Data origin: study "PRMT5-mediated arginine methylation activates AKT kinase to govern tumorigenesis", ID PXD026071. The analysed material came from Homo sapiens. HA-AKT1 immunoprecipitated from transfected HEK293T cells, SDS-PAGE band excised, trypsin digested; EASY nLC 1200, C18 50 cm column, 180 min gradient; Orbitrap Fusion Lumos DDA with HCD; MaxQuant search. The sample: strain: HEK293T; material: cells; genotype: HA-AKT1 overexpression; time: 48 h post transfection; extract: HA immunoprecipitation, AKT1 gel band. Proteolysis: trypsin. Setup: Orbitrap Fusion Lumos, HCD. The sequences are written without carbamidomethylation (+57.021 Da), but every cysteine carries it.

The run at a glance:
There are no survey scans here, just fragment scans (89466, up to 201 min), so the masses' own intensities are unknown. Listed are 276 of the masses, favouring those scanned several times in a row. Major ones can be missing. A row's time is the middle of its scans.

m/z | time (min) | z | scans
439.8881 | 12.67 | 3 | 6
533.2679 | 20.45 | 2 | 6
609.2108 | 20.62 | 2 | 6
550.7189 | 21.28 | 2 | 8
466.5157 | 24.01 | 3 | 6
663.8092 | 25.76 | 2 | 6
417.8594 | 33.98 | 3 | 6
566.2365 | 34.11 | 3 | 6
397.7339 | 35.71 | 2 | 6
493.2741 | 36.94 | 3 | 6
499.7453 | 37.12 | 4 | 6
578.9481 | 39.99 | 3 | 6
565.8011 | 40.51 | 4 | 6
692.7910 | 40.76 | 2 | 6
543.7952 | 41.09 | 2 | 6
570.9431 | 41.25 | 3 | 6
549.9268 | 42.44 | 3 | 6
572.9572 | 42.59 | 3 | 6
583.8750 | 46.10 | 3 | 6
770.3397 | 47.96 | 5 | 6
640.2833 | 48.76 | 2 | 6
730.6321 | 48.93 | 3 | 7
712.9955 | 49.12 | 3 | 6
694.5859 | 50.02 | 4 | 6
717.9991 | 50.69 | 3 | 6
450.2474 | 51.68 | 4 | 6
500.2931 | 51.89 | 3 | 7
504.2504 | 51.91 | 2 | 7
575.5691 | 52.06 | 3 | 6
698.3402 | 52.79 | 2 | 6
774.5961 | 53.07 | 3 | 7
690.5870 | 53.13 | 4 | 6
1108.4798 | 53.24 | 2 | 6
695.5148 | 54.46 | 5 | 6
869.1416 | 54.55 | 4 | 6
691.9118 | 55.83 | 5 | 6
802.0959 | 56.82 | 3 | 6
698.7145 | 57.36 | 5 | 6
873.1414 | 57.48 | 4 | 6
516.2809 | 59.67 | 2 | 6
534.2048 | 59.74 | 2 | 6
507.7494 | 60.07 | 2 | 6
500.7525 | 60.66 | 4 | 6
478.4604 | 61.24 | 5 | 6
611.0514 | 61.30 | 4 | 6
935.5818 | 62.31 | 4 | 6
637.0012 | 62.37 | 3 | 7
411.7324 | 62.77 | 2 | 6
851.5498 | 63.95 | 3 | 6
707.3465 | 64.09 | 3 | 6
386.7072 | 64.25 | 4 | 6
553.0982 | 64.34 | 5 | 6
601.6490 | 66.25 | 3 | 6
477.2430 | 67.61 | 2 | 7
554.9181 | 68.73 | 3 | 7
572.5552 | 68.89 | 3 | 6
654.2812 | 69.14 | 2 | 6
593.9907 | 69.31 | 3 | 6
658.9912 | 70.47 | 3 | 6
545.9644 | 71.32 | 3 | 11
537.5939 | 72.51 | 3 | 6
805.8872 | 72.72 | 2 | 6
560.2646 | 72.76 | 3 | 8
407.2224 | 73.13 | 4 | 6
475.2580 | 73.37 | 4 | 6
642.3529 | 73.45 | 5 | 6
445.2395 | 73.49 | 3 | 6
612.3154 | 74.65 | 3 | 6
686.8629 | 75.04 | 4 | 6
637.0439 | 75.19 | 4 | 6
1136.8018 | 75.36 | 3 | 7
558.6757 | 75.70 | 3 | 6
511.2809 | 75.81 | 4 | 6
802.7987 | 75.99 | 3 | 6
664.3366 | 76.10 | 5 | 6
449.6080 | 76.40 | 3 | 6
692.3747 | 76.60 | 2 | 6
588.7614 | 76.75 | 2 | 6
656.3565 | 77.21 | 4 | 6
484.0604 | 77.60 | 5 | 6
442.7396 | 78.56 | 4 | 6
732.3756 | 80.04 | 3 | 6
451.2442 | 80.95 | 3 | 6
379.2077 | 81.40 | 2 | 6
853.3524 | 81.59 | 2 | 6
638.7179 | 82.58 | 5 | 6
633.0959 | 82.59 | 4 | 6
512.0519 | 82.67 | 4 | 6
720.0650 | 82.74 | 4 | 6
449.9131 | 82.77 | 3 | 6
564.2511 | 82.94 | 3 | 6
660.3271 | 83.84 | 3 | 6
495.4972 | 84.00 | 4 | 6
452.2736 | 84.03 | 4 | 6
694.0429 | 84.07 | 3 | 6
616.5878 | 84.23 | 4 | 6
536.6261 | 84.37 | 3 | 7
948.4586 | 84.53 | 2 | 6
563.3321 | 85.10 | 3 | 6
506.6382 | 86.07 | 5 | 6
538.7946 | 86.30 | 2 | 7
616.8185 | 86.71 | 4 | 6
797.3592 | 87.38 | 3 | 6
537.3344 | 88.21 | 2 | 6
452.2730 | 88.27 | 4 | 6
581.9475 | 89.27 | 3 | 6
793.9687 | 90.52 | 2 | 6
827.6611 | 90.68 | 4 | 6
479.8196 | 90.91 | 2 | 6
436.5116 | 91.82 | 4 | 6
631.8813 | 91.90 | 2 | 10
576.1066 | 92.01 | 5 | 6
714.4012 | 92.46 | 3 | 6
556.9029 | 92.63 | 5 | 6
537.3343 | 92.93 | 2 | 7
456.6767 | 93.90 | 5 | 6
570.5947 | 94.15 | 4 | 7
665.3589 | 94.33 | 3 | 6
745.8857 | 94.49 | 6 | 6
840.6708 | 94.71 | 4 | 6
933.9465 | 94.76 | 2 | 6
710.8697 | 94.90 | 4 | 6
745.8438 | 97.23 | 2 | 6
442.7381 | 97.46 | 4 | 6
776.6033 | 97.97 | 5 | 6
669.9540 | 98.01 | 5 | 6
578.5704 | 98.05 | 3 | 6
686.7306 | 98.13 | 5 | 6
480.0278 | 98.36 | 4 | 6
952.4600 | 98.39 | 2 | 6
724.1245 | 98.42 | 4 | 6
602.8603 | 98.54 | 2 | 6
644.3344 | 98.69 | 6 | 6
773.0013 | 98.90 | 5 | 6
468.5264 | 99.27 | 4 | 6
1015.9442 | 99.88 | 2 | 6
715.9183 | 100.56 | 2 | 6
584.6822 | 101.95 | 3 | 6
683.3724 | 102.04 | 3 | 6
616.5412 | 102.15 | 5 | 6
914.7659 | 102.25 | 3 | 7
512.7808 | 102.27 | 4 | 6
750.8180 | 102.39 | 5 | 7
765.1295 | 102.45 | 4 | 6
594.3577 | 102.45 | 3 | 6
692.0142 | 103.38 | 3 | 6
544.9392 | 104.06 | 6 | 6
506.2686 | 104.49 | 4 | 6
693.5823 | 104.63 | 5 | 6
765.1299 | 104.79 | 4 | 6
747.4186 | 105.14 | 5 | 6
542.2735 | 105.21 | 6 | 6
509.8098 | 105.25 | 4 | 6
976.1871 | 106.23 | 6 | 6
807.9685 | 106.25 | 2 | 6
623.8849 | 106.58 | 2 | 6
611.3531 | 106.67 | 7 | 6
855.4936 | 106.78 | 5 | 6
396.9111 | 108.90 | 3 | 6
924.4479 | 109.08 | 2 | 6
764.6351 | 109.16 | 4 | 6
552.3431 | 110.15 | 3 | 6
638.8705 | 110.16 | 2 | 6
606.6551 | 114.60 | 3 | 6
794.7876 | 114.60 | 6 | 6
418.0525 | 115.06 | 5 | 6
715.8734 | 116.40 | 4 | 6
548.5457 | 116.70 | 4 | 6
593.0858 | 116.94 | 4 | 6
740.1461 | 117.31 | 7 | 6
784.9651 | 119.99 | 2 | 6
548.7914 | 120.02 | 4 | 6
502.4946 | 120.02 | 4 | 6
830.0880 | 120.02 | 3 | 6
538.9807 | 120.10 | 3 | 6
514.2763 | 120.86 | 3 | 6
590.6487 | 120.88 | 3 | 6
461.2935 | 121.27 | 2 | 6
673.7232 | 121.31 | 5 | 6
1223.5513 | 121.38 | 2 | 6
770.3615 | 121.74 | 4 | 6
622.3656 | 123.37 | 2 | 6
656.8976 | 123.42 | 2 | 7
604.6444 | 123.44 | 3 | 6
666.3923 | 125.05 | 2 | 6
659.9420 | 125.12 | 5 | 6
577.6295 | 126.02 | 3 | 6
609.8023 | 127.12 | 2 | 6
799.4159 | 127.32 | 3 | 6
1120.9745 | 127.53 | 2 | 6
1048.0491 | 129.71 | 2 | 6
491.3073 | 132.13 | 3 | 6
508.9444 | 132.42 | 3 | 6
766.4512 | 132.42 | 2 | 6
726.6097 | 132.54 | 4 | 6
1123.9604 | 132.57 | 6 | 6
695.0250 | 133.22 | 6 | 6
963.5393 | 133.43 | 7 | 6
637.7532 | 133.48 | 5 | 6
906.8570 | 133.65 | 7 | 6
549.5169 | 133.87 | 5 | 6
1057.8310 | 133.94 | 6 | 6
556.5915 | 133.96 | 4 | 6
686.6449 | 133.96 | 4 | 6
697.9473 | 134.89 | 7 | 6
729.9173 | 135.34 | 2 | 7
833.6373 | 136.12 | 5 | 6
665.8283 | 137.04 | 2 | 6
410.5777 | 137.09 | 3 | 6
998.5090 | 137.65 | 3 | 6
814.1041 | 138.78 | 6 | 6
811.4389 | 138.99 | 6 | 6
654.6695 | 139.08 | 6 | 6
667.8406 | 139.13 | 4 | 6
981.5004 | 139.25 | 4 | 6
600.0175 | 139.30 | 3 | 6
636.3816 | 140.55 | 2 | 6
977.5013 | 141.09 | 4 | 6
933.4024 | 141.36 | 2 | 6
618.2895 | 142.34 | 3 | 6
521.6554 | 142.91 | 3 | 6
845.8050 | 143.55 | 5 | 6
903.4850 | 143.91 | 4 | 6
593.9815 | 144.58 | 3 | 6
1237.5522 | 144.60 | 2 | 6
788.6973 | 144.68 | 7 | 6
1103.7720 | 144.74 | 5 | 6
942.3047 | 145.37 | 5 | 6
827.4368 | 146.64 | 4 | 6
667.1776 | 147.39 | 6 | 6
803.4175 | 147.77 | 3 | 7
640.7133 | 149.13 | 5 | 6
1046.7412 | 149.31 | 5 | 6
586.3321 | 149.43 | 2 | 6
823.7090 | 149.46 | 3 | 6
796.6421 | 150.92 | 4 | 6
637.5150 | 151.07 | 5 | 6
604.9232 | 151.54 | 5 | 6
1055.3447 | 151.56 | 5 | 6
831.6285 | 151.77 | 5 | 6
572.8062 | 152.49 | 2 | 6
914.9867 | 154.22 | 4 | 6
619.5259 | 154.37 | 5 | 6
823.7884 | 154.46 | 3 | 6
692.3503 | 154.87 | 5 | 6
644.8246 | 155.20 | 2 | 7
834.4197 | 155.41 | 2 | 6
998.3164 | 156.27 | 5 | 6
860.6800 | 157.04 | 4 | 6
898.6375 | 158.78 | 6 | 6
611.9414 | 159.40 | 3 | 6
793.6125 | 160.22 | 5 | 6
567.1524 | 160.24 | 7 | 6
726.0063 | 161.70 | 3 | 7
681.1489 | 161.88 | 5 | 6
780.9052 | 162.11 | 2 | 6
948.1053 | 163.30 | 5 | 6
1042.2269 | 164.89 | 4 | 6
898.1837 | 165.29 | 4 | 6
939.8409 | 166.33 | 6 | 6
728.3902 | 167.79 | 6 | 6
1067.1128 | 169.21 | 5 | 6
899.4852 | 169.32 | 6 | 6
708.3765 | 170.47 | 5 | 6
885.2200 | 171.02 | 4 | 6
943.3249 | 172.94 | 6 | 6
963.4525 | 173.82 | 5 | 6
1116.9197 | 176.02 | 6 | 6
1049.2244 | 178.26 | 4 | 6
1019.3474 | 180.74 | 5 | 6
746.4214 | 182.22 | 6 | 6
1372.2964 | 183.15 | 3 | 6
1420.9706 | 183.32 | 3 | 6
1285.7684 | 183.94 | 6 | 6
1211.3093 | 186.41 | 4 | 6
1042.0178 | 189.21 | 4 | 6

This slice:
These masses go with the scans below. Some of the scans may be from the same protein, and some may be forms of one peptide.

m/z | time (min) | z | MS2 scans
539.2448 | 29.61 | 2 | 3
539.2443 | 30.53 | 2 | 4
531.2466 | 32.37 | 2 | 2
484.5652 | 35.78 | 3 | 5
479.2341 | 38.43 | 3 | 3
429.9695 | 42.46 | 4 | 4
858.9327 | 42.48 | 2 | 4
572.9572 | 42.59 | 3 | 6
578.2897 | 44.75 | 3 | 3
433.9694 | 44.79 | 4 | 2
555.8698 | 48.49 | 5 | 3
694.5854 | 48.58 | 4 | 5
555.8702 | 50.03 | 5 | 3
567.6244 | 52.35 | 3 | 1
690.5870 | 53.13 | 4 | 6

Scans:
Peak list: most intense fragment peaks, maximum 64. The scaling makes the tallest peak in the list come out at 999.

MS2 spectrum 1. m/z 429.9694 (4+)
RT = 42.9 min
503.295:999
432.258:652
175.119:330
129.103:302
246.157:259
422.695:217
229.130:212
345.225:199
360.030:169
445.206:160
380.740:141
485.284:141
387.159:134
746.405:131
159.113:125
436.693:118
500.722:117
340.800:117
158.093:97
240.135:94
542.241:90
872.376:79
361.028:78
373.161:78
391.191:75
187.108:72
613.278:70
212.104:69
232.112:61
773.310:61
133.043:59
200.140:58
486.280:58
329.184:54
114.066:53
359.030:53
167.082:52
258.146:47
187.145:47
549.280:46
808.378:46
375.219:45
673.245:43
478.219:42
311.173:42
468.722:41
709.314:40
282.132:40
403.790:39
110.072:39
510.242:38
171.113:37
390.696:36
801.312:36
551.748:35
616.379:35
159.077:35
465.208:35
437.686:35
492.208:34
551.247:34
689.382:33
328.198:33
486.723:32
Assigned peaks: 110.072 [H immonium], 133.043 [C(cam) immonium], 158.093 [y1-NH3], 159.077 [int. AS], 159.113 [int. SV-CO], 171.113 [int. VA], 175.119 [y1], 187.108 [int. SV], 200.140 [b2], 229.130 [y2-NH3], 240.135 [int. KE-H2O], 246.157 [y2], 258.146 [int. KE], 311.173 [b3-H2O], 328.198 [y3-NH3], 329.184 [b3], 345.225 [y3], 387.159 [b6++], 432.258 [y4], 436.693 [b7++], 485.284 [y5-H2O], 492.208 [b8-NH3++], 500.722 [b8++], 503.295 [y5], 542.241 [b9-H2O++], 549.280 [y14+++], 551.247 [b9++], 551.748 [b9++ M+1], 613.278 [b5], 616.379 [y6], 709.314 [b6-CH4SO], 773.310 [b6], 808.378 [b7-CH4SO], 872.376 [b7]
Leading candidate: AKEM(+15.99)HCVQTIASVAR (very strong, 99%)

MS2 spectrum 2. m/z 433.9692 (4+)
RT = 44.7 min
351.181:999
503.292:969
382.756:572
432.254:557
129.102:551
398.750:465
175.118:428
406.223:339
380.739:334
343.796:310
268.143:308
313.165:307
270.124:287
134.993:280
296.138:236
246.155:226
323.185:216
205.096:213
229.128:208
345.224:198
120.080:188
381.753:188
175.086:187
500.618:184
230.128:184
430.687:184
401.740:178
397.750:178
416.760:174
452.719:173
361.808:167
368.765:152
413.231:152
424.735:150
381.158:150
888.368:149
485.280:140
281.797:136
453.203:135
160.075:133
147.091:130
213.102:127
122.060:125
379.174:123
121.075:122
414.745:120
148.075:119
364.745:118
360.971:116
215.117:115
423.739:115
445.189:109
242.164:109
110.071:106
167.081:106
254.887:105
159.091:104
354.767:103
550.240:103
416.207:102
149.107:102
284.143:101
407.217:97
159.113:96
Assigned peaks: 110.071 [H immonium], 175.118 [y1], 229.128 [y2-NH3], 246.155 [y2], 345.224 [y3], 416.207 [y14++++], 432.254 [y4], 485.280 [y5-H2O], 503.292 [y5], 550.240 [b9-H2O++], 888.368 [b7]
Leading candidate: AKEM(+15.99)H(+15.99)CVQTIASVAR (very weak, 35%)

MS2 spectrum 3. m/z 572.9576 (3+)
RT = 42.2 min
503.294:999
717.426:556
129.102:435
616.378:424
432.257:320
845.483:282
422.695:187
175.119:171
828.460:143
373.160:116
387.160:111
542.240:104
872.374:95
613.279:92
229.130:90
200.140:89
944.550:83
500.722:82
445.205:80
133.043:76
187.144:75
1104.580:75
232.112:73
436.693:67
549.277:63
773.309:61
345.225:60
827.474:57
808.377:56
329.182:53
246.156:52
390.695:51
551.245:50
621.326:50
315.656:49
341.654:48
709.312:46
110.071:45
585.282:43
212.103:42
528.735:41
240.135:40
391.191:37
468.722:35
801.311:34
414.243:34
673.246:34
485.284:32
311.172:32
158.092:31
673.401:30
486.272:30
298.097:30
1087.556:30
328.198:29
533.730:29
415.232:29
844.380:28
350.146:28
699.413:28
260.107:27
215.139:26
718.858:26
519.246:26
Same neutral mass as scan 1, in a different charge state. The peaks in common include that scan's b9++, y1, y2, y3, y4, y5, y6 and y14+++.
Assigned peaks: 110.071 [H immonium], 133.043 [C(cam) immonium], 158.092 [y1-NH3], 175.119 [y1], 187.144 [int. TI-CO], 200.140 [b2], 215.139 [int. TI], 229.130 [y2-NH3], 232.112 [int. CV-CO], 246.156 [y2], 260.107 [int. CV], 298.097 [int. HC], 311.172 [b3-H2O], 328.198 [y3-NH3], 329.182 [b3], 345.225 [y3], 387.160 [b6++], 414.243 [y4-H2O], 415.232 [y4-NH3], 432.257 [y4], 436.693 [b7++], 485.284 [y5-H2O], 486.272 [y5-NH3], 500.722 [b8++], 503.294 [y5], 542.240 [b9-H2O++], 549.277 [y14+++], 551.245 [b9++], 585.282 [a5], 613.279 [b5], 616.378 [y6], 621.326 [y11++], 699.413 [y7-H2O], 709.312 [b6-CH4SO], 717.426 [y7], 773.309 [b6], 808.377 [b7-CH4SO], 827.474 [y8-H2O], 828.460 [y8-NH3], 844.380 [a7], 845.483 [y8], 872.374 [b7], 944.550 [y9], 1087.556 [y10-NH3], 1104.580 [y10]
Leading candidate: AKEM(+15.99)HCVQTIASVAR (very strong, 98%)

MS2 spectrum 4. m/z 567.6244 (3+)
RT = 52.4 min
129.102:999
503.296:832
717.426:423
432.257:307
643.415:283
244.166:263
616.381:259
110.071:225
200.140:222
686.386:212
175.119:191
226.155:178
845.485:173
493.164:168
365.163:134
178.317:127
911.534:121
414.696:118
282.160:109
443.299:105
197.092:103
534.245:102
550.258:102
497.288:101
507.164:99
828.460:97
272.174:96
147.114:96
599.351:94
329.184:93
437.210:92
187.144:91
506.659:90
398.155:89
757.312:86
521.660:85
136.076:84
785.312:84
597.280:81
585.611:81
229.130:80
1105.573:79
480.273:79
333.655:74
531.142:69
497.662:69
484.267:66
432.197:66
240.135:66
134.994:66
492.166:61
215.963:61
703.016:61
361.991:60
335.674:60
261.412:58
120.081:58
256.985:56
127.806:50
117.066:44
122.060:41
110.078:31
Compared with scan 1, the neutral mass is about 16.00 Da lighter. The peaks in common include scan 1's b2, b3, y1, y4, y5 and y6. Shifted by that mass: that scan's b5 to 597.280, b6 to 757.312.
Assigned peaks: 110.071 [H immonium], 175.119 [y1], 200.140 [b2], 229.130 [y2-NH3], 329.184 [b3], 432.257 [y4], 503.296 [y5], 534.245 [b9-H2O++], 597.280 [b5], 599.351 [y6-NH3], 616.381 [y6], 717.426 [y7], 757.312 [b6], 828.460 [y8-NH3], 845.485 [y8]
Leading candidate: AKEMHCVQTIASVAR (very strong, 99%)

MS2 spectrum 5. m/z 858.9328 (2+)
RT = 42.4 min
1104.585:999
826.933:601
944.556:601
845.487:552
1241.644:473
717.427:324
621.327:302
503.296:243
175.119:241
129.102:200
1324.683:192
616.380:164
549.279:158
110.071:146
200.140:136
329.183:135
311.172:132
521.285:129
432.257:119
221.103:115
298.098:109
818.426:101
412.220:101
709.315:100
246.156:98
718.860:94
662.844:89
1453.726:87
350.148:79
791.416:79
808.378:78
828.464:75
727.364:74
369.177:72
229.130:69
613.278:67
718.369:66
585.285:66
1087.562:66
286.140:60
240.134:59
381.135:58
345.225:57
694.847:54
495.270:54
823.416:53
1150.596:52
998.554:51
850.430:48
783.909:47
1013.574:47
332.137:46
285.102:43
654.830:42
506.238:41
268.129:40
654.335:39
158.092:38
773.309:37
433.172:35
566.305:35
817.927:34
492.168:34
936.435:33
Same neutral mass as scan 3, in a different charge state and at about the same time. Recurring here: scan 3's y4, y5, y6, y7, y8, y9, y10 and y11++.
Assigned peaks: 110.071 [H immonium], 158.092 [y1-NH3], 175.119 [y1], 200.140 [b2], 229.130 [y2-NH3], 246.156 [y2], 285.102 [int. M(+15.99)H], 298.098 [int. HC], 311.172 [b3-H2O], 329.183 [b3], 345.225 [y3], 412.220 [b4-CH4SO], 432.257 [y4], 503.296 [y5], 549.279 [b5-CH4SO], 585.285 [a5], 613.278 [b5], 616.380 [y6], 621.327 [y11++], 662.844 [y12-CH4SO++], 694.847 [y12++], 709.315 [b6-CH4SO], 717.427 [y7], 773.309 [b6], 791.416 [y14-CH4SO++], 808.378 [b7-CH4SO], 823.416 [y14++], 826.933 [prec-CH4SO++], 828.464 [y8-NH3], 845.487 [y8], 936.435 [b8-CH4SO], 944.556 [y9], 1087.562 [y10-NH3], 1104.585 [y10], 1241.644 [y11], 1324.683 [y12-CH4SO], 1453.726 [y13-CH4SO]
Leading candidate: AKEM(+15.99)HCVQTIASVAR (very strong, 99%)

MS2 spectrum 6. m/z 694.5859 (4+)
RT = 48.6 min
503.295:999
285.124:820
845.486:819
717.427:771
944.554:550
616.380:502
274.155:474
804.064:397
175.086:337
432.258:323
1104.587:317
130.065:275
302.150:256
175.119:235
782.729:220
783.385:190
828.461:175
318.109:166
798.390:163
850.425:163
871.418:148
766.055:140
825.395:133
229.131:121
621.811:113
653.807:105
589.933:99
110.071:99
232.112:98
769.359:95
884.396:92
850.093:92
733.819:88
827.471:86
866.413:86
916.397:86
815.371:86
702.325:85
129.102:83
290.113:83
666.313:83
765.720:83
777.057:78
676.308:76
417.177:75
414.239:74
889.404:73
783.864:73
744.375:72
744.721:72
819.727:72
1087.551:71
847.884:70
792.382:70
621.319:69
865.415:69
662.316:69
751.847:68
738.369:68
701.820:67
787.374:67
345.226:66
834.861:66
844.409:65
Assigned peaks: -
Leading candidate: unidentified

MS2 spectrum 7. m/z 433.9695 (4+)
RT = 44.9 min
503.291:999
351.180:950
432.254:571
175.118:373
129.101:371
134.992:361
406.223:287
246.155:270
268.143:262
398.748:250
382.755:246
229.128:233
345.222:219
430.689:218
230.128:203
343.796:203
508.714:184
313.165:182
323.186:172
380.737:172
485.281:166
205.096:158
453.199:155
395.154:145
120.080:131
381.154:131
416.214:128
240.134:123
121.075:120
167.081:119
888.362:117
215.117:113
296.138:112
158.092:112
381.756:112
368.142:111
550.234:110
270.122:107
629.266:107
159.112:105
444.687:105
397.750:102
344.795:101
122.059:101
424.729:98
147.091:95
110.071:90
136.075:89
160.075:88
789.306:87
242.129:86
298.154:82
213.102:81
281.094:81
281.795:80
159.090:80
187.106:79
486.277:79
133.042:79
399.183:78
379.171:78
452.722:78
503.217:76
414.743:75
Compared with scan 5, this peptide measures about 16.00 Da heavier. Shared peaks include that scan's y1, y2, y3, y4 and y5. Shifted by that mass: that scan's b5 to 629.266.
Assigned peaks: 110.071 [H immonium], 133.042 [C(cam) immonium], 158.092 [y1-NH3], 175.118 [y1], 229.128 [y2-NH3], 246.155 [y2], 345.222 [y3], 395.154 [b6++], 432.254 [y4], 444.687 [b7++], 485.281 [y5-H2O], 503.291 [y5], 508.714 [b8++], 550.234 [b9-H2O++], 629.266 [b5], 888.362 [b7]
Leading candidate: AKEM(+15.99)H(+15.99)CVQTIASVAR (moderate, 70%)

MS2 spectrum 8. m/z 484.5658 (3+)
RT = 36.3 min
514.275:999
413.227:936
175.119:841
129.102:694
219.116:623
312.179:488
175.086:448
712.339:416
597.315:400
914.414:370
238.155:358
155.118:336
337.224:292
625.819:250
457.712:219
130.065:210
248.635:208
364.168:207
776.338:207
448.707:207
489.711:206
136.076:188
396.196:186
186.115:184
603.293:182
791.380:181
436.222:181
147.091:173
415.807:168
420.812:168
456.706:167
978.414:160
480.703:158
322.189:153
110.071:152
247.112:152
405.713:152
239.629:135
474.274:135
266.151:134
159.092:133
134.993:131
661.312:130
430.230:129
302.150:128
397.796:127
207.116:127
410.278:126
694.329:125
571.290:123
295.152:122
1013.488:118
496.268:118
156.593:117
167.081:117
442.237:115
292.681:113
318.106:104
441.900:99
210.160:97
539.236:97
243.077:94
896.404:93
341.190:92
Assigned peaks: 110.071 [H immonium], 156.593 [y2++], 159.092 [W immonium], 175.119 [y1], 207.116 [y3++], 219.116 [a2], 247.112 [b2], 248.635 [y4-H2O++], 295.152 [y2-NH3], 312.179 [y2], 396.196 [y3-NH3], 410.278 [b4-CH4SO], 413.227 [y3], 474.274 [b4], 480.703 [y7-H2O++], 489.711 [y7++], 496.268 [y4-H2O], 514.275 [y4], 539.236 [y8++], 603.293 [y9++], 978.414 [y7]
Leading candidate: M(+15.99)VKVWDM(+31.99)TTHR (weak, 55%); or M(+15.99)VKVW(+31.99)DMTTHR (very weak, 30%)
The site of the modification is ambiguous.

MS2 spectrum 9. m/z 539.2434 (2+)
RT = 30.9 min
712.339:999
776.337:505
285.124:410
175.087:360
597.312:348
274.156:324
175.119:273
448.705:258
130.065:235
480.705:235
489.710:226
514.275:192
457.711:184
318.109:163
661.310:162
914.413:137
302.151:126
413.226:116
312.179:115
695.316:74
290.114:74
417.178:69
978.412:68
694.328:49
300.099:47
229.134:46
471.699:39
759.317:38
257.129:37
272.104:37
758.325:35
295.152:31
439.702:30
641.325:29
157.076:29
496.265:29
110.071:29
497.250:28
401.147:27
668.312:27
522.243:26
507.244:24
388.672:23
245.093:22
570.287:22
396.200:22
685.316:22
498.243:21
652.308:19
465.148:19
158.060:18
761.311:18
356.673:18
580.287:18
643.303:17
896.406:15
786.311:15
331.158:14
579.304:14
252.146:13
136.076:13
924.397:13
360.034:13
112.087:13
Assigned peaks: 110.071 [H immonium], 112.087 [R-NH3 immonium], 175.119 [y1], 274.156 [a2], 290.114 [int. W(+15.99)D-CO], 295.152 [y2-NH3], 302.151 [b2], 312.179 [y2], 318.109 [int. W(+15.99)D], 331.158 [y5++], 356.673 [y6-CH4SO++], 388.672 [y6++], 396.200 [y3-NH3], 413.226 [y3], 417.178 [b3], 457.711 [y7-CH4SO++], 465.148 [int. W(+15.99)DM(+15.99)], 480.705 [y7-H2O++], 489.710 [y7++], 496.265 [y4-H2O], 497.250 [y4-NH3], 507.244 [prec-CH4SO++], 514.275 [y4], 597.312 [y5-CH4SO], 643.303 [y5-H2O], 661.310 [y5], 712.339 [y6-CH4SO], 758.325 [y6-H2O], 759.317 [y6-NH3], 776.337 [y6], 914.413 [y7-CH4SO], 978.412 [y7]
Leading candidate: VW(+15.99)DM(+15.99)TTHR (strong, 90%)

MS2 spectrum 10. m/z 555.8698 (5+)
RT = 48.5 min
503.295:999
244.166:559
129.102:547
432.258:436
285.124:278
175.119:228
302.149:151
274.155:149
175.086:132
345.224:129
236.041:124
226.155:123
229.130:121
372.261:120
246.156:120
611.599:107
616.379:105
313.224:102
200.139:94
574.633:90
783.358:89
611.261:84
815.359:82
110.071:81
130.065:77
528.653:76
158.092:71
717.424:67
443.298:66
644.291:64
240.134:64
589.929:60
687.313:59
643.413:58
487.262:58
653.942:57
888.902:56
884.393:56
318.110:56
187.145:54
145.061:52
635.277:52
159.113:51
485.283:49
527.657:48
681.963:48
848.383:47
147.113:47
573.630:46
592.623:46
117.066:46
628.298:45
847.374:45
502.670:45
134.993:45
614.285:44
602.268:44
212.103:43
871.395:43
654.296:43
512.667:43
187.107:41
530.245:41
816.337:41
Assigned peaks: 110.071 [H immonium], 158.092 [y1-NH3], 175.119 [y1], 229.130 [y2-NH3], 246.156 [y2], 345.224 [y3], 432.258 [y4], 485.283 [y5-H2O], 503.295 [y5], 530.245 [b8++], 611.261 [b14+++], 611.599 [b14+++ M+1], 616.379 [y6], 644.291 [b15+++], 717.424 [y7]
Leading candidate: VW(+31.99)DMTTHRAKEM(+15.99)HCVQTIASVAR (very weak, 15%); or VW(+31.99)DM(+15.99)TTHRAKEMHCVQTIASVAR (very weak, 10%); or VWDM(+31.99)TTHRAKEM(+15.99)HCVQTIASVAR (very weak, 10%)
The site of the modification is ambiguous.

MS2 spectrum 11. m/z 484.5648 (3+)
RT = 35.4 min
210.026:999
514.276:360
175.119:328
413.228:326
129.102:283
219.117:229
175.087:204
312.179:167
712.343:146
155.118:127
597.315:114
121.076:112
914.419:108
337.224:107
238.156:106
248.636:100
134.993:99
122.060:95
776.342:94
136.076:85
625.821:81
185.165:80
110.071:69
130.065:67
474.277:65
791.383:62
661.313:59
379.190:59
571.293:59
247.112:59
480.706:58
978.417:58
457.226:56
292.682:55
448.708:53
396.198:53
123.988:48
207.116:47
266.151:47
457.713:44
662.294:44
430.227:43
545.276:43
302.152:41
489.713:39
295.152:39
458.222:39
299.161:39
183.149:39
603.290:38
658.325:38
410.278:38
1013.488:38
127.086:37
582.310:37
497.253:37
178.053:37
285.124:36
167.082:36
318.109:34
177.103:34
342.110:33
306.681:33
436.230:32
Against scan 9, the neutral mass is about 374.20 Da heavier. Recurring here: that scan's y1, y2, y3, y4, y7 and y7++.
Assigned peaks: 110.071 [H immonium], 175.119 [y1], 207.116 [y3++], 219.117 [a2], 247.112 [b2], 248.636 [y4-H2O++], 295.152 [y2-NH3], 312.179 [y2], 396.198 [y3-NH3], 410.278 [b4-CH4SO], 413.228 [y3], 474.277 [b4], 480.706 [y7-H2O++], 489.713 [y7++], 497.253 [y4-NH3], 514.276 [y4], 603.290 [y9++], 978.417 [y7]
Leading candidate: M(+15.99)VKVW(+31.99)DMTTHR (weak, 55%); or M(+15.99)VKVWDM(+31.99)TTHR (very weak, 30%)
The site of the modification is ambiguous.

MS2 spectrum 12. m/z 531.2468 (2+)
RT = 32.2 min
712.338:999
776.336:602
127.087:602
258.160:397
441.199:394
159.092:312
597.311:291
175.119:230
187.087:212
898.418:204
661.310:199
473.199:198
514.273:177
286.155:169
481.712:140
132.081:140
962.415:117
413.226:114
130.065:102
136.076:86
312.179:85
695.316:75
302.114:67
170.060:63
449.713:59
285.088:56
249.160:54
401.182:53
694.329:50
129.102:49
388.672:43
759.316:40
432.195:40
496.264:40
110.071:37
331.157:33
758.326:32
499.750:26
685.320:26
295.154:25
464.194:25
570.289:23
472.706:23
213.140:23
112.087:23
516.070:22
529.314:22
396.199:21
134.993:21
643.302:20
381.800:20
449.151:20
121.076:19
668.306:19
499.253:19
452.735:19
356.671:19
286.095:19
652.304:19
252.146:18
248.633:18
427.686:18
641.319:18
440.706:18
Compared with scan 9, this peptide measures about 15.99 Da lighter. Shared peaks include scan 9's y1, y2, y3, y4, y5, y5++, y6 and y6++. Moved by the same mass, divided by the ion's charge: that scan's b2 to 286.155, b3 to 401.182, y7 to 962.415, y7++ to 481.712.
Assigned peaks: 110.071 [H immonium], 112.087 [R-NH3 immonium], 159.092 [W immonium], 175.119 [y1], 248.633 [y4-H2O++], 258.160 [a2], 286.155 [b2], 295.154 [y2-NH3], 302.114 [int. WD], 312.179 [y2], 331.157 [y5++], 356.671 [y6-CH4SO++], 388.672 [y6++], 396.199 [y3-NH3], 401.182 [b3], 413.226 [y3], 449.151 [int. WDM(+15.99)], 449.713 [y7-CH4SO++], 472.706 [y7-H2O++], 473.199 [y7-NH3++], 481.712 [y7++], 496.264 [y4-H2O], 514.273 [y4], 597.311 [y5-CH4SO], 643.302 [y5-H2O], 661.310 [y5], 712.338 [y6-CH4SO], 758.326 [y6-H2O], 759.316 [y6-NH3], 776.336 [y6], 898.418 [y7-CH4SO], 962.415 [y7]
Leading candidate: VWDM(+15.99)TTHR (very strong, 99%)

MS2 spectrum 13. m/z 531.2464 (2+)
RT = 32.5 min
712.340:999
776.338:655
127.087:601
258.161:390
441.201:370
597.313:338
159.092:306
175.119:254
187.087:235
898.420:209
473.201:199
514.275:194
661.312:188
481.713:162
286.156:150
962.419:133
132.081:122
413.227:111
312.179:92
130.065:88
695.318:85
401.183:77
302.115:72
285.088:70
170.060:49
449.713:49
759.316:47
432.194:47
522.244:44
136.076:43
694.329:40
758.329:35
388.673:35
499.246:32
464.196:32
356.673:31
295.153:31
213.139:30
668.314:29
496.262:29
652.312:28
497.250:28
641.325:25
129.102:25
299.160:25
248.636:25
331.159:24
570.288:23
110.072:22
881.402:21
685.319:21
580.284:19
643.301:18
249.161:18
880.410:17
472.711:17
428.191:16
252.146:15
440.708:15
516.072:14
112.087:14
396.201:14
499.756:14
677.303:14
The same precursor as scan 12 and at about the same time. Shared peaks include that scan's y3, y4, y5, y5++, y6, y6++, y7 and y7++.
Assigned peaks: 110.072 [H immonium], 112.087 [R-NH3 immonium], 159.092 [W immonium], 175.119 [y1], 248.636 [y4-H2O++], 258.161 [a2], 286.156 [b2], 295.153 [y2-NH3], 299.160 [y5-CH4SO++], 302.115 [int. WD], 312.179 [y2], 331.159 [y5++], 356.673 [y6-CH4SO++], 388.673 [y6++], 396.201 [y3-NH3], 401.183 [b3], 413.227 [y3], 449.713 [y7-CH4SO++], 472.711 [y7-H2O++], 473.201 [y7-NH3++], 481.713 [y7++], 496.262 [y4-H2O], 497.250 [y4-NH3], 499.246 [prec-CH4SO++], 514.275 [y4], 522.244 [prec-H2O++], 597.313 [y5-CH4SO], 643.301 [y5-H2O], 661.312 [y5], 712.340 [y6-CH4SO], 758.329 [y6-H2O], 759.316 [y6-NH3], 776.338 [y6], 898.420 [y7-CH4SO], 962.419 [y7]
Leading candidate: VWDM(+15.99)TTHR (very strong, 99%)

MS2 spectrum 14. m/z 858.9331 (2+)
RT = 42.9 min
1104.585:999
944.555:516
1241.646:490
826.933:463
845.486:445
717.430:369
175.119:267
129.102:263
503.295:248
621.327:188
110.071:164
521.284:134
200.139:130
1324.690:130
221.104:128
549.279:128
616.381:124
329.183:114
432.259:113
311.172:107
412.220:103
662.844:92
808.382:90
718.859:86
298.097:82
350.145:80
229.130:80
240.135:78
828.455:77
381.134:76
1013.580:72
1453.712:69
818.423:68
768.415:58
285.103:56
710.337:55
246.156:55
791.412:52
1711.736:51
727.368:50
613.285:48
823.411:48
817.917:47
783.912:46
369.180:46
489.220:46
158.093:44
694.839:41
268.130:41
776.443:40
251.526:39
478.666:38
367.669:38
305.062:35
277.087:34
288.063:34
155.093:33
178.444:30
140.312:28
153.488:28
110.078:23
Same precursor as scan 5. Recurring here: that scan's y7, y8, y9, y10, y11, y11++, y12++ and y14++.
Assigned peaks: 110.071 [H immonium], 158.093 [y1-NH3], 175.119 [y1], 200.139 [b2], 229.130 [y2-NH3], 246.156 [y2], 277.087 [int. EM(+15.99)], 285.103 [int. M(+15.99)H], 298.097 [int. HC], 311.172 [b3-H2O], 329.183 [b3], 412.220 [b4-CH4SO], 432.259 [y4], 503.295 [y5], 549.279 [b5-CH4SO], 613.285 [b5], 616.381 [y6], 621.327 [y11++], 662.844 [y12-CH4SO++], 694.839 [y12++], 717.430 [y7], 791.412 [y14-CH4SO++], 808.382 [b7-CH4SO], 823.411 [y14++], 826.933 [prec-CH4SO++], 828.455 [y8-NH3], 845.486 [y8], 944.555 [y9], 1104.585 [y10], 1241.646 [y11], 1324.690 [y12-CH4SO], 1453.712 [b13-H2O]
Leading candidate: AKEM(+15.99)HCVQTIASVAR (very strong, 99%)

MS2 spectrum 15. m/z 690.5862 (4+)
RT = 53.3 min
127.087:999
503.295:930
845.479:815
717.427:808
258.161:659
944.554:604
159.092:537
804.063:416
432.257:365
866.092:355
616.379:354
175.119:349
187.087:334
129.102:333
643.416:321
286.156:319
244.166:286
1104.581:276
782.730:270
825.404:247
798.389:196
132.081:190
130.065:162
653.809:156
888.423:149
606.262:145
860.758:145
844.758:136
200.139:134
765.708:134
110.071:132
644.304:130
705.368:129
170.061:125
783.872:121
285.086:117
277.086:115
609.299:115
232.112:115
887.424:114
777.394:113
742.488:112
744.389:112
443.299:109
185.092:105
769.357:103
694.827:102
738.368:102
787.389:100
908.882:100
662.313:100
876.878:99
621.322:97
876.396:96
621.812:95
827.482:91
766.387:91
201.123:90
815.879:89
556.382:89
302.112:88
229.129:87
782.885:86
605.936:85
Compared with scan 14, this peptide measures about 1042.46 Da heavier. Recurring here: scan 14's y4, y5, y6, y7, y8, y9, y10 and y11++.
Assigned peaks: 110.071 [H immonium], 159.092 [W immonium], 175.119 [y1], 200.139 [int. AK], 229.129 [y2-NH3], 258.161 [a2], 277.086 [int. EM(+15.99)], 286.156 [b2], 302.112 [int. WD], 432.257 [y4], 503.295 [y5], 605.936 [b14+++], 616.379 [y6], 621.322 [y11++], 621.812 [b10++], 717.427 [y7], 825.404 [y21+++], 827.482 [y8-H2O], 845.479 [y8], 887.424 [y22+++], 944.554 [y9], 1104.581 [y10]
Leading candidate: VWDM(+15.99)TTHRAKEM(+15.99)HCVQTIASVAR (very strong, 98%)

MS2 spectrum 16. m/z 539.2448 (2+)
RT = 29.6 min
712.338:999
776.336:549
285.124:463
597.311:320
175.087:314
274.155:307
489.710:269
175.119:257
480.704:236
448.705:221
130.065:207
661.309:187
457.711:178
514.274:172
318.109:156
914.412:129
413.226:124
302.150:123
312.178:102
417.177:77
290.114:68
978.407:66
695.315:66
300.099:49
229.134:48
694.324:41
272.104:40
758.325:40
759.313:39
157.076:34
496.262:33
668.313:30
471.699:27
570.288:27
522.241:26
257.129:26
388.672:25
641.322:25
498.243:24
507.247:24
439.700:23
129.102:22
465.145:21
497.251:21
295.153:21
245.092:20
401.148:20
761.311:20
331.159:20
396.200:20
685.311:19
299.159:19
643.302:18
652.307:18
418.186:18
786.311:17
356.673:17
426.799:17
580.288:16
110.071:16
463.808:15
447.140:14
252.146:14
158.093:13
Same precursor as scan 9. Recurring here: that scan's y3, y4, y5, y5++, y6, y6++, y7 and y7++.
Assigned peaks: 110.071 [H immonium], 158.093 [y1-NH3], 175.119 [y1], 274.155 [a2], 290.114 [int. W(+15.99)D-CO], 295.153 [y2-NH3], 299.159 [y5-CH4SO++], 302.150 [b2], 312.178 [y2], 318.109 [int. W(+15.99)D], 331.159 [y5++], 356.673 [y6-CH4SO++], 388.672 [y6++], 396.200 [y3-NH3], 413.226 [y3], 417.177 [b3], 457.711 [y7-CH4SO++], 465.145 [int. W(+15.99)DM(+15.99)], 480.704 [y7-H2O++], 489.710 [y7++], 496.262 [y4-H2O], 497.251 [y4-NH3], 507.247 [prec-CH4SO++], 514.274 [y4], 597.311 [y5-CH4SO], 643.302 [y5-H2O], 661.309 [y5], 712.338 [y6-CH4SO], 758.325 [y6-H2O], 759.313 [y6-NH3], 776.336 [y6], 914.412 [y7-CH4SO], 978.407 [y7]
Leading candidate: VW(+15.99)DM(+15.99)TTHR (strong, 90%)

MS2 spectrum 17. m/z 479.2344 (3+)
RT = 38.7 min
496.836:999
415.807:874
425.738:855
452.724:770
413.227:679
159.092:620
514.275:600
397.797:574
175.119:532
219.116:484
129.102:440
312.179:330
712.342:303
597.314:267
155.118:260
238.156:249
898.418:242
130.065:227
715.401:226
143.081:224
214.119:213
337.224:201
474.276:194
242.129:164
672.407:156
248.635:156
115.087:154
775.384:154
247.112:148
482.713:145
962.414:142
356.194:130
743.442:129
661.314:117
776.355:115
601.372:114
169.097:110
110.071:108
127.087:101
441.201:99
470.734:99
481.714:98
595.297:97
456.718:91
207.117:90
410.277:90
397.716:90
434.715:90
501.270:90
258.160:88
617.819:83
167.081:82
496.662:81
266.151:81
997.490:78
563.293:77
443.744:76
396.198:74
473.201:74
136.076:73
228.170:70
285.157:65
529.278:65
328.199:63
Relative to scan 16, this peptide measures about 358.21 Da heavier. The peaks in common include that scan's y1, y2, y3, y4 and y5. Shifted by that mass: that scan's b3 to 775.384 (b6 here).
Assigned peaks: 110.071 [H immonium], 159.092 [W immonium], 175.119 [y1], 207.117 [y3++], 219.116 [a2], 247.112 [b2], 248.635 [y4-H2O++], 312.179 [y2], 396.198 [y3-NH3], 410.277 [b4-CH4SO], 413.227 [y3], 473.201 [y7-NH3++], 474.276 [b4], 481.714 [y7++], 514.275 [y4], 529.278 [int. KVWD], 563.293 [y9-CH4SO++], 595.297 [y9++], 597.314 [y5-CH4SO], 661.314 [y5], 712.342 [y6-CH4SO], 775.384 [b6], 898.418 [y7-CH4SO], 962.414 [y7], 997.490 [y8-CH4SO]
Leading candidate: M(+15.99)VKVWDM(+15.99)TTHR (very strong, 99%)

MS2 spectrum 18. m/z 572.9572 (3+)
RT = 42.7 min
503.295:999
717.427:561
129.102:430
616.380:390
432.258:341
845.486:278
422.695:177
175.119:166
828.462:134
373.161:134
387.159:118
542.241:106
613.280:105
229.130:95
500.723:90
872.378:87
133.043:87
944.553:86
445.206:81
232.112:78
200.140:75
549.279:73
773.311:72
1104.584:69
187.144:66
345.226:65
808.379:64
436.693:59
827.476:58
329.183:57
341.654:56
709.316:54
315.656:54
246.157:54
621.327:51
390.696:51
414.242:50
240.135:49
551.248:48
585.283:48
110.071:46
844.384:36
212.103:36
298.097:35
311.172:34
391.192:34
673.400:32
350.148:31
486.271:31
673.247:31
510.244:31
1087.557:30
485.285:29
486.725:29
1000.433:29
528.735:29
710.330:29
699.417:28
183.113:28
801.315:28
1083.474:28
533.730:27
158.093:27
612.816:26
The same precursor as scan 3. Recurring here: that scan's y5, y6, y7, y8, y9, y10, y11++ and y14+++.
Assigned peaks: 110.071 [H immonium], 133.043 [C(cam) immonium], 158.093 [y1-NH3], 175.119 [y1], 183.113 [b2-NH3], 200.140 [b2], 229.130 [y2-NH3], 246.157 [y2], 298.097 [int. HC], 311.172 [b3-H2O], 329.183 [b3], 345.226 [y3], 387.159 [b6++], 432.258 [y4], 436.693 [b7++], 485.285 [y5-H2O], 486.271 [y5-NH3], 500.723 [b8++], 503.295 [y5], 542.241 [b9-H2O++], 549.279 [y14+++], 551.248 [b9++], 585.283 [a5], 612.816 [y11-NH3++], 613.280 [b5], 616.380 [y6], 621.327 [y11++], 699.417 [y7-H2O], 709.316 [b6-CH4SO], 717.427 [y7], 773.311 [b6], 808.379 [b7-CH4SO], 827.476 [y8-H2O], 828.462 [y8-NH3], 844.384 [a7], 845.486 [y8], 872.378 [b7], 944.553 [y9], 1000.433 [b8], 1083.474 [b9-H2O], 1087.557 [y10-NH3], 1104.584 [y10]
Leading candidate: AKEM(+15.99)HCVQTIASVAR (very strong, 98%)

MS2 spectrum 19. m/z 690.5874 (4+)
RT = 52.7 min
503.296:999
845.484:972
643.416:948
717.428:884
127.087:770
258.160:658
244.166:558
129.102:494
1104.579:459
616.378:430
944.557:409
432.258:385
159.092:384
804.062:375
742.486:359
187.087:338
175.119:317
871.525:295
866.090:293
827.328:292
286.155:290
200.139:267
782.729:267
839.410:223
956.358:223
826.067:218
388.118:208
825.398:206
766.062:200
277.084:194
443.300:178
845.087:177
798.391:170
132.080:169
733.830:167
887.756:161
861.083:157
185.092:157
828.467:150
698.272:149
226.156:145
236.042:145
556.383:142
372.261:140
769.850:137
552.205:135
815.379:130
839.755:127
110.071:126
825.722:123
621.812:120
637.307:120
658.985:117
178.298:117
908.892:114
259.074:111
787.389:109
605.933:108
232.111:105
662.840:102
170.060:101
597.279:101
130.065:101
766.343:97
The same precursor as scan 15. Shared peaks include that scan's y4, y5, y6, y7, y8, y9, y10 and y21+++.
Assigned peaks: 110.071 [H immonium], 159.092 [W immonium], 175.119 [y1], 258.160 [a2], 286.155 [b2], 432.258 [y4], 503.296 [y5], 605.933 [b14+++], 616.378 [y6], 621.812 [b10++], 717.428 [y7], 825.398 [y21+++], 828.467 [y8-NH3], 845.484 [y8], 944.557 [y9], 1104.579 [y10]
Leading candidate: VWDM(+15.99)TTHRAKEM(+15.99)HCVQTIASVAR (strong, 90%)

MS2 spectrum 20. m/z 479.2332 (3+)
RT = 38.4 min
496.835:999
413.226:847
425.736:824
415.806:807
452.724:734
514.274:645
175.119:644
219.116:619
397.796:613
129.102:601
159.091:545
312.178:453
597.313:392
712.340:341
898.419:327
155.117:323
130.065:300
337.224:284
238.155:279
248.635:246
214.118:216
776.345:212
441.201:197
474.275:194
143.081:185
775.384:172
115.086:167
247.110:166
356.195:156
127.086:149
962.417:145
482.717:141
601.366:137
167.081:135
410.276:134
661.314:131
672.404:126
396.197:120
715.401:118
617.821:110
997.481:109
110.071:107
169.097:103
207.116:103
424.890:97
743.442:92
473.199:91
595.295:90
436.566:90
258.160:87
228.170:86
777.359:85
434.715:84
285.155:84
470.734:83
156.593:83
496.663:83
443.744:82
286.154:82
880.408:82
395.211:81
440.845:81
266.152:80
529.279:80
The same precursor as scan 17 and at about the same time. Recurring here: that scan's y1, y2, y3, y3++, y4, y5, y7 and y9++.
Assigned peaks: 110.071 [H immonium], 156.593 [y2++], 159.091 [W immonium], 175.119 [y1], 207.116 [y3++], 219.116 [a2], 247.110 [b2], 248.635 [y4-H2O++], 312.178 [y2], 395.211 [y3-H2O], 396.197 [y3-NH3], 410.276 [b4-CH4SO], 413.226 [y3], 473.199 [y7-NH3++], 474.275 [b4], 514.274 [y4], 529.279 [int. KVWD], 595.295 [y9++], 597.313 [y5-CH4SO], 661.314 [y5], 712.340 [y6-CH4SO], 775.384 [b6], 776.345 [y6], 898.419 [y7-CH4SO], 962.417 [y7], 997.481 [y8-CH4SO]
Leading candidate: M(+15.99)VKVWDM(+15.99)TTHR (very strong, 99%)

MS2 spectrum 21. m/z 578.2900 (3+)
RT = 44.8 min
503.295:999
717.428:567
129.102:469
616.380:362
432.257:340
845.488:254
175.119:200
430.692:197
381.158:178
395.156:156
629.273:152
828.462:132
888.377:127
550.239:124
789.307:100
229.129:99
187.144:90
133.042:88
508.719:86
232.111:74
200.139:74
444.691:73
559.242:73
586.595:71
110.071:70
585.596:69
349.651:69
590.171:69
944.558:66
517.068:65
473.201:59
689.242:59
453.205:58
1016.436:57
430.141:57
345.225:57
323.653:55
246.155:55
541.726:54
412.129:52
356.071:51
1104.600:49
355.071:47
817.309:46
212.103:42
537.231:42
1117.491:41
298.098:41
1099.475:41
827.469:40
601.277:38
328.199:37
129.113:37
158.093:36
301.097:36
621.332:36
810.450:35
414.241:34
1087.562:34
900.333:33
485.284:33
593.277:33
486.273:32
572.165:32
Compared with scan 4, this peptide measures about 32.00 Da heavier. Shared peaks include that scan's b2, y1, y4, y5, y6, y7 and y8. Shifted by that mass: that scan's b5 to 629.273, b6 to 789.307.
Assigned peaks: 110.071 [H immonium], 129.113 [R immonium], 133.042 [C(cam) immonium], 158.093 [y1-NH3], 175.119 [y1], 200.139 [b2], 229.129 [y2-NH3], 246.155 [y2], 298.098 [int. HC], 301.097 [int. M(+31.99)H], 328.199 [y3-NH3], 345.225 [y3], 395.156 [b6++], 412.129 [int. EM(+31.99)H-H2O], 414.241 [y4-H2O], 430.141 [int. EM(+31.99)H], 432.257 [y4], 444.691 [b7++], 485.284 [y5-H2O], 486.273 [y5-NH3], 503.295 [y5], 508.719 [b8++], 550.239 [b9-H2O++], 559.242 [b9++], 590.171 [int. EM(+31.99)HC], 601.277 [a5], 616.380 [y6], 621.332 [y11++], 629.273 [b5], 717.428 [y7], 789.307 [b6], 827.469 [y8-H2O], 828.462 [y8-NH3], 845.488 [y8], 888.377 [b7], 944.558 [y9], 1016.436 [b8], 1087.562 [y10-NH3], 1099.475 [b9-H2O], 1104.600 [y10], 1117.491 [b9]
Leading candidate: AKEM(+31.99)HCVQTIASVAR (strong, 85%)

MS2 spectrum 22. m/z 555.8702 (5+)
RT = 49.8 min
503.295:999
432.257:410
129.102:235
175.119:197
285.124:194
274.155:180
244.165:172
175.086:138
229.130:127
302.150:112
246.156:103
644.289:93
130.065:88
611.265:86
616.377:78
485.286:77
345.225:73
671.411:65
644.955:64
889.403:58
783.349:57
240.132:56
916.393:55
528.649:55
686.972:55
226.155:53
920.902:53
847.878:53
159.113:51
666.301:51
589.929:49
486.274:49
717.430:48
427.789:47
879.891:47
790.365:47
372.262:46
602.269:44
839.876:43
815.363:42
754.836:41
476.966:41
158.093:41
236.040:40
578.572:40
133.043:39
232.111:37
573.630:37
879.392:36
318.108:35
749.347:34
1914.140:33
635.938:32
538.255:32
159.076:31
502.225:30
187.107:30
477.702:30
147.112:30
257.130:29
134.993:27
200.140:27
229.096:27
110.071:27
Assigned peaks: 110.071 [H immonium], 133.043 [C(cam) immonium], 158.093 [y1-NH3], 159.076 [int. AS], 159.113 [int. SV-CO], 175.119 [y1], 187.107 [int. SV], 200.140 [int. AK], 229.130 [y2-NH3], 246.156 [y2], 345.225 [y3], 432.257 [y4], 485.286 [y5-H2O], 486.274 [y5-NH3], 503.295 [y5], 611.265 [b14+++], 616.377 [y6], 644.289 [b15+++], 686.972 [b16+++], 717.430 [y7], 916.393 [b14++]
Leading candidate: VW(+31.99)DMTTHRAKEM(+15.99)HCVQTIASVAR (very weak, 15%); or VW(+31.99)DM(+15.99)TTHRAKEMHCVQTIASVAR (very weak, 15%); or VWDM(+15.99)TTHRAKEM(+31.99)HCVQTIASVAR (very weak, 10%)
The site of the modification is ambiguous.

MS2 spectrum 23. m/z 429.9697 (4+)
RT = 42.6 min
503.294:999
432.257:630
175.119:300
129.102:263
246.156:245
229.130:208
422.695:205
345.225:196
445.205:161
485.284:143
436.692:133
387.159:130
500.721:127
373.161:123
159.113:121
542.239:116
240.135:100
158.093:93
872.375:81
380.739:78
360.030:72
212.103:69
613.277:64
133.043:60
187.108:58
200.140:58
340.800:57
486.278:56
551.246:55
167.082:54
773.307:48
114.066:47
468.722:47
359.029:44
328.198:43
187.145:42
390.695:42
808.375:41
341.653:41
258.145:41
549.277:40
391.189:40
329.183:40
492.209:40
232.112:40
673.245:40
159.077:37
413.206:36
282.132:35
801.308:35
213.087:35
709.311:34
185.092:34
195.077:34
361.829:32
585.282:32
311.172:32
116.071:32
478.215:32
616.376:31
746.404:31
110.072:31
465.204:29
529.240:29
The same neutral mass as scan 18, at another charge and at about the same time. Recurring here: scan 18's b9++, y1, y2, y3, y4, y5, y6 and y14+++.
Assigned peaks: 110.072 [H immonium], 133.043 [C(cam) immonium], 158.093 [y1-NH3], 159.077 [int. AS], 159.113 [int. SV-CO], 175.119 [y1], 187.108 [int. SV], 200.140 [b2], 229.130 [y2-NH3], 240.135 [int. KE-H2O], 246.156 [y2], 258.145 [int. KE], 311.172 [b3-H2O], 328.198 [y3-NH3], 329.183 [b3], 345.225 [y3], 387.159 [b6++], 432.257 [y4], 436.692 [b7++], 485.284 [y5-H2O], 492.209 [b8-NH3++], 500.721 [b8++], 503.294 [y5], 542.239 [b9-H2O++], 549.277 [y14+++], 551.246 [b9++], 585.282 [a5], 613.277 [b5], 616.376 [y6], 709.311 [b6-CH4SO], 773.307 [b6], 808.375 [b7-CH4SO], 872.375 [b7]
Leading candidate: AKEM(+15.99)HCVQTIASVAR (very strong, 99%)

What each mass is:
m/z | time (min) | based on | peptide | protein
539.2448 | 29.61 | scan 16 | VW(+15.99)DM(+15.99)TTHR | WDR24
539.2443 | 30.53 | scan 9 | VW(+15.99)DM(+15.99)TTHR | WDR24
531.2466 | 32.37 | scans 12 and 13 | VWDM(+15.99)TTHR | WDR24
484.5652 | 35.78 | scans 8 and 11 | M(+15.99)VKVW(+31.99)DMTTHR (site uncertain) | WDR24
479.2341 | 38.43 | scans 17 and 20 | M(+15.99)VKVWDM(+15.99)TTHR | WDR24
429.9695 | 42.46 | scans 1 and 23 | AKEM(+15.99)HCVQTIASVAR | WDR24
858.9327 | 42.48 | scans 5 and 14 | AKEM(+15.99)HCVQTIASVAR | WDR24
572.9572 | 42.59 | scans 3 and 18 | AKEM(+15.99)HCVQTIASVAR | WDR24
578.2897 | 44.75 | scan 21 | AKEM(+31.99)HCVQTIASVAR | WDR24
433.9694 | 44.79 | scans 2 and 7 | AKEM(+15.99)H(+15.99)CVQTIASVAR (uncertain) | WDR24, if the peptide is right
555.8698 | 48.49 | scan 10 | VW(+31.99)DMTTHRAKEM(+15.99)HCVQTIASVAR (only a guess) | WDR24, if the peptide is right
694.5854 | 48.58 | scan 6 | unknown | -
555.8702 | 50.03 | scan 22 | VW(+31.99)DMTTHRAKEM(+15.99)HCVQTIASVAR (only a guess) | WDR24, if the peptide is right
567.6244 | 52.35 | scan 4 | AKEMHCVQTIASVAR | WDR24
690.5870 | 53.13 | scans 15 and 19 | VWDM(+15.99)TTHRAKEM(+15.99)HCVQTIASVAR | WDR24

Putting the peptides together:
- Scans 1, 3, 4, 5, 8, 9, 11, 12, 13, 14, 15, 16, 17, 18, 19, 20, 21 and 23: 4 peptides of GATOR2 complex protein WDR24 (WDR24, Q96S15). These scans cover residues 231-256 of its 790 residues. Scans 2, 7, 10 and 22 may belong here too.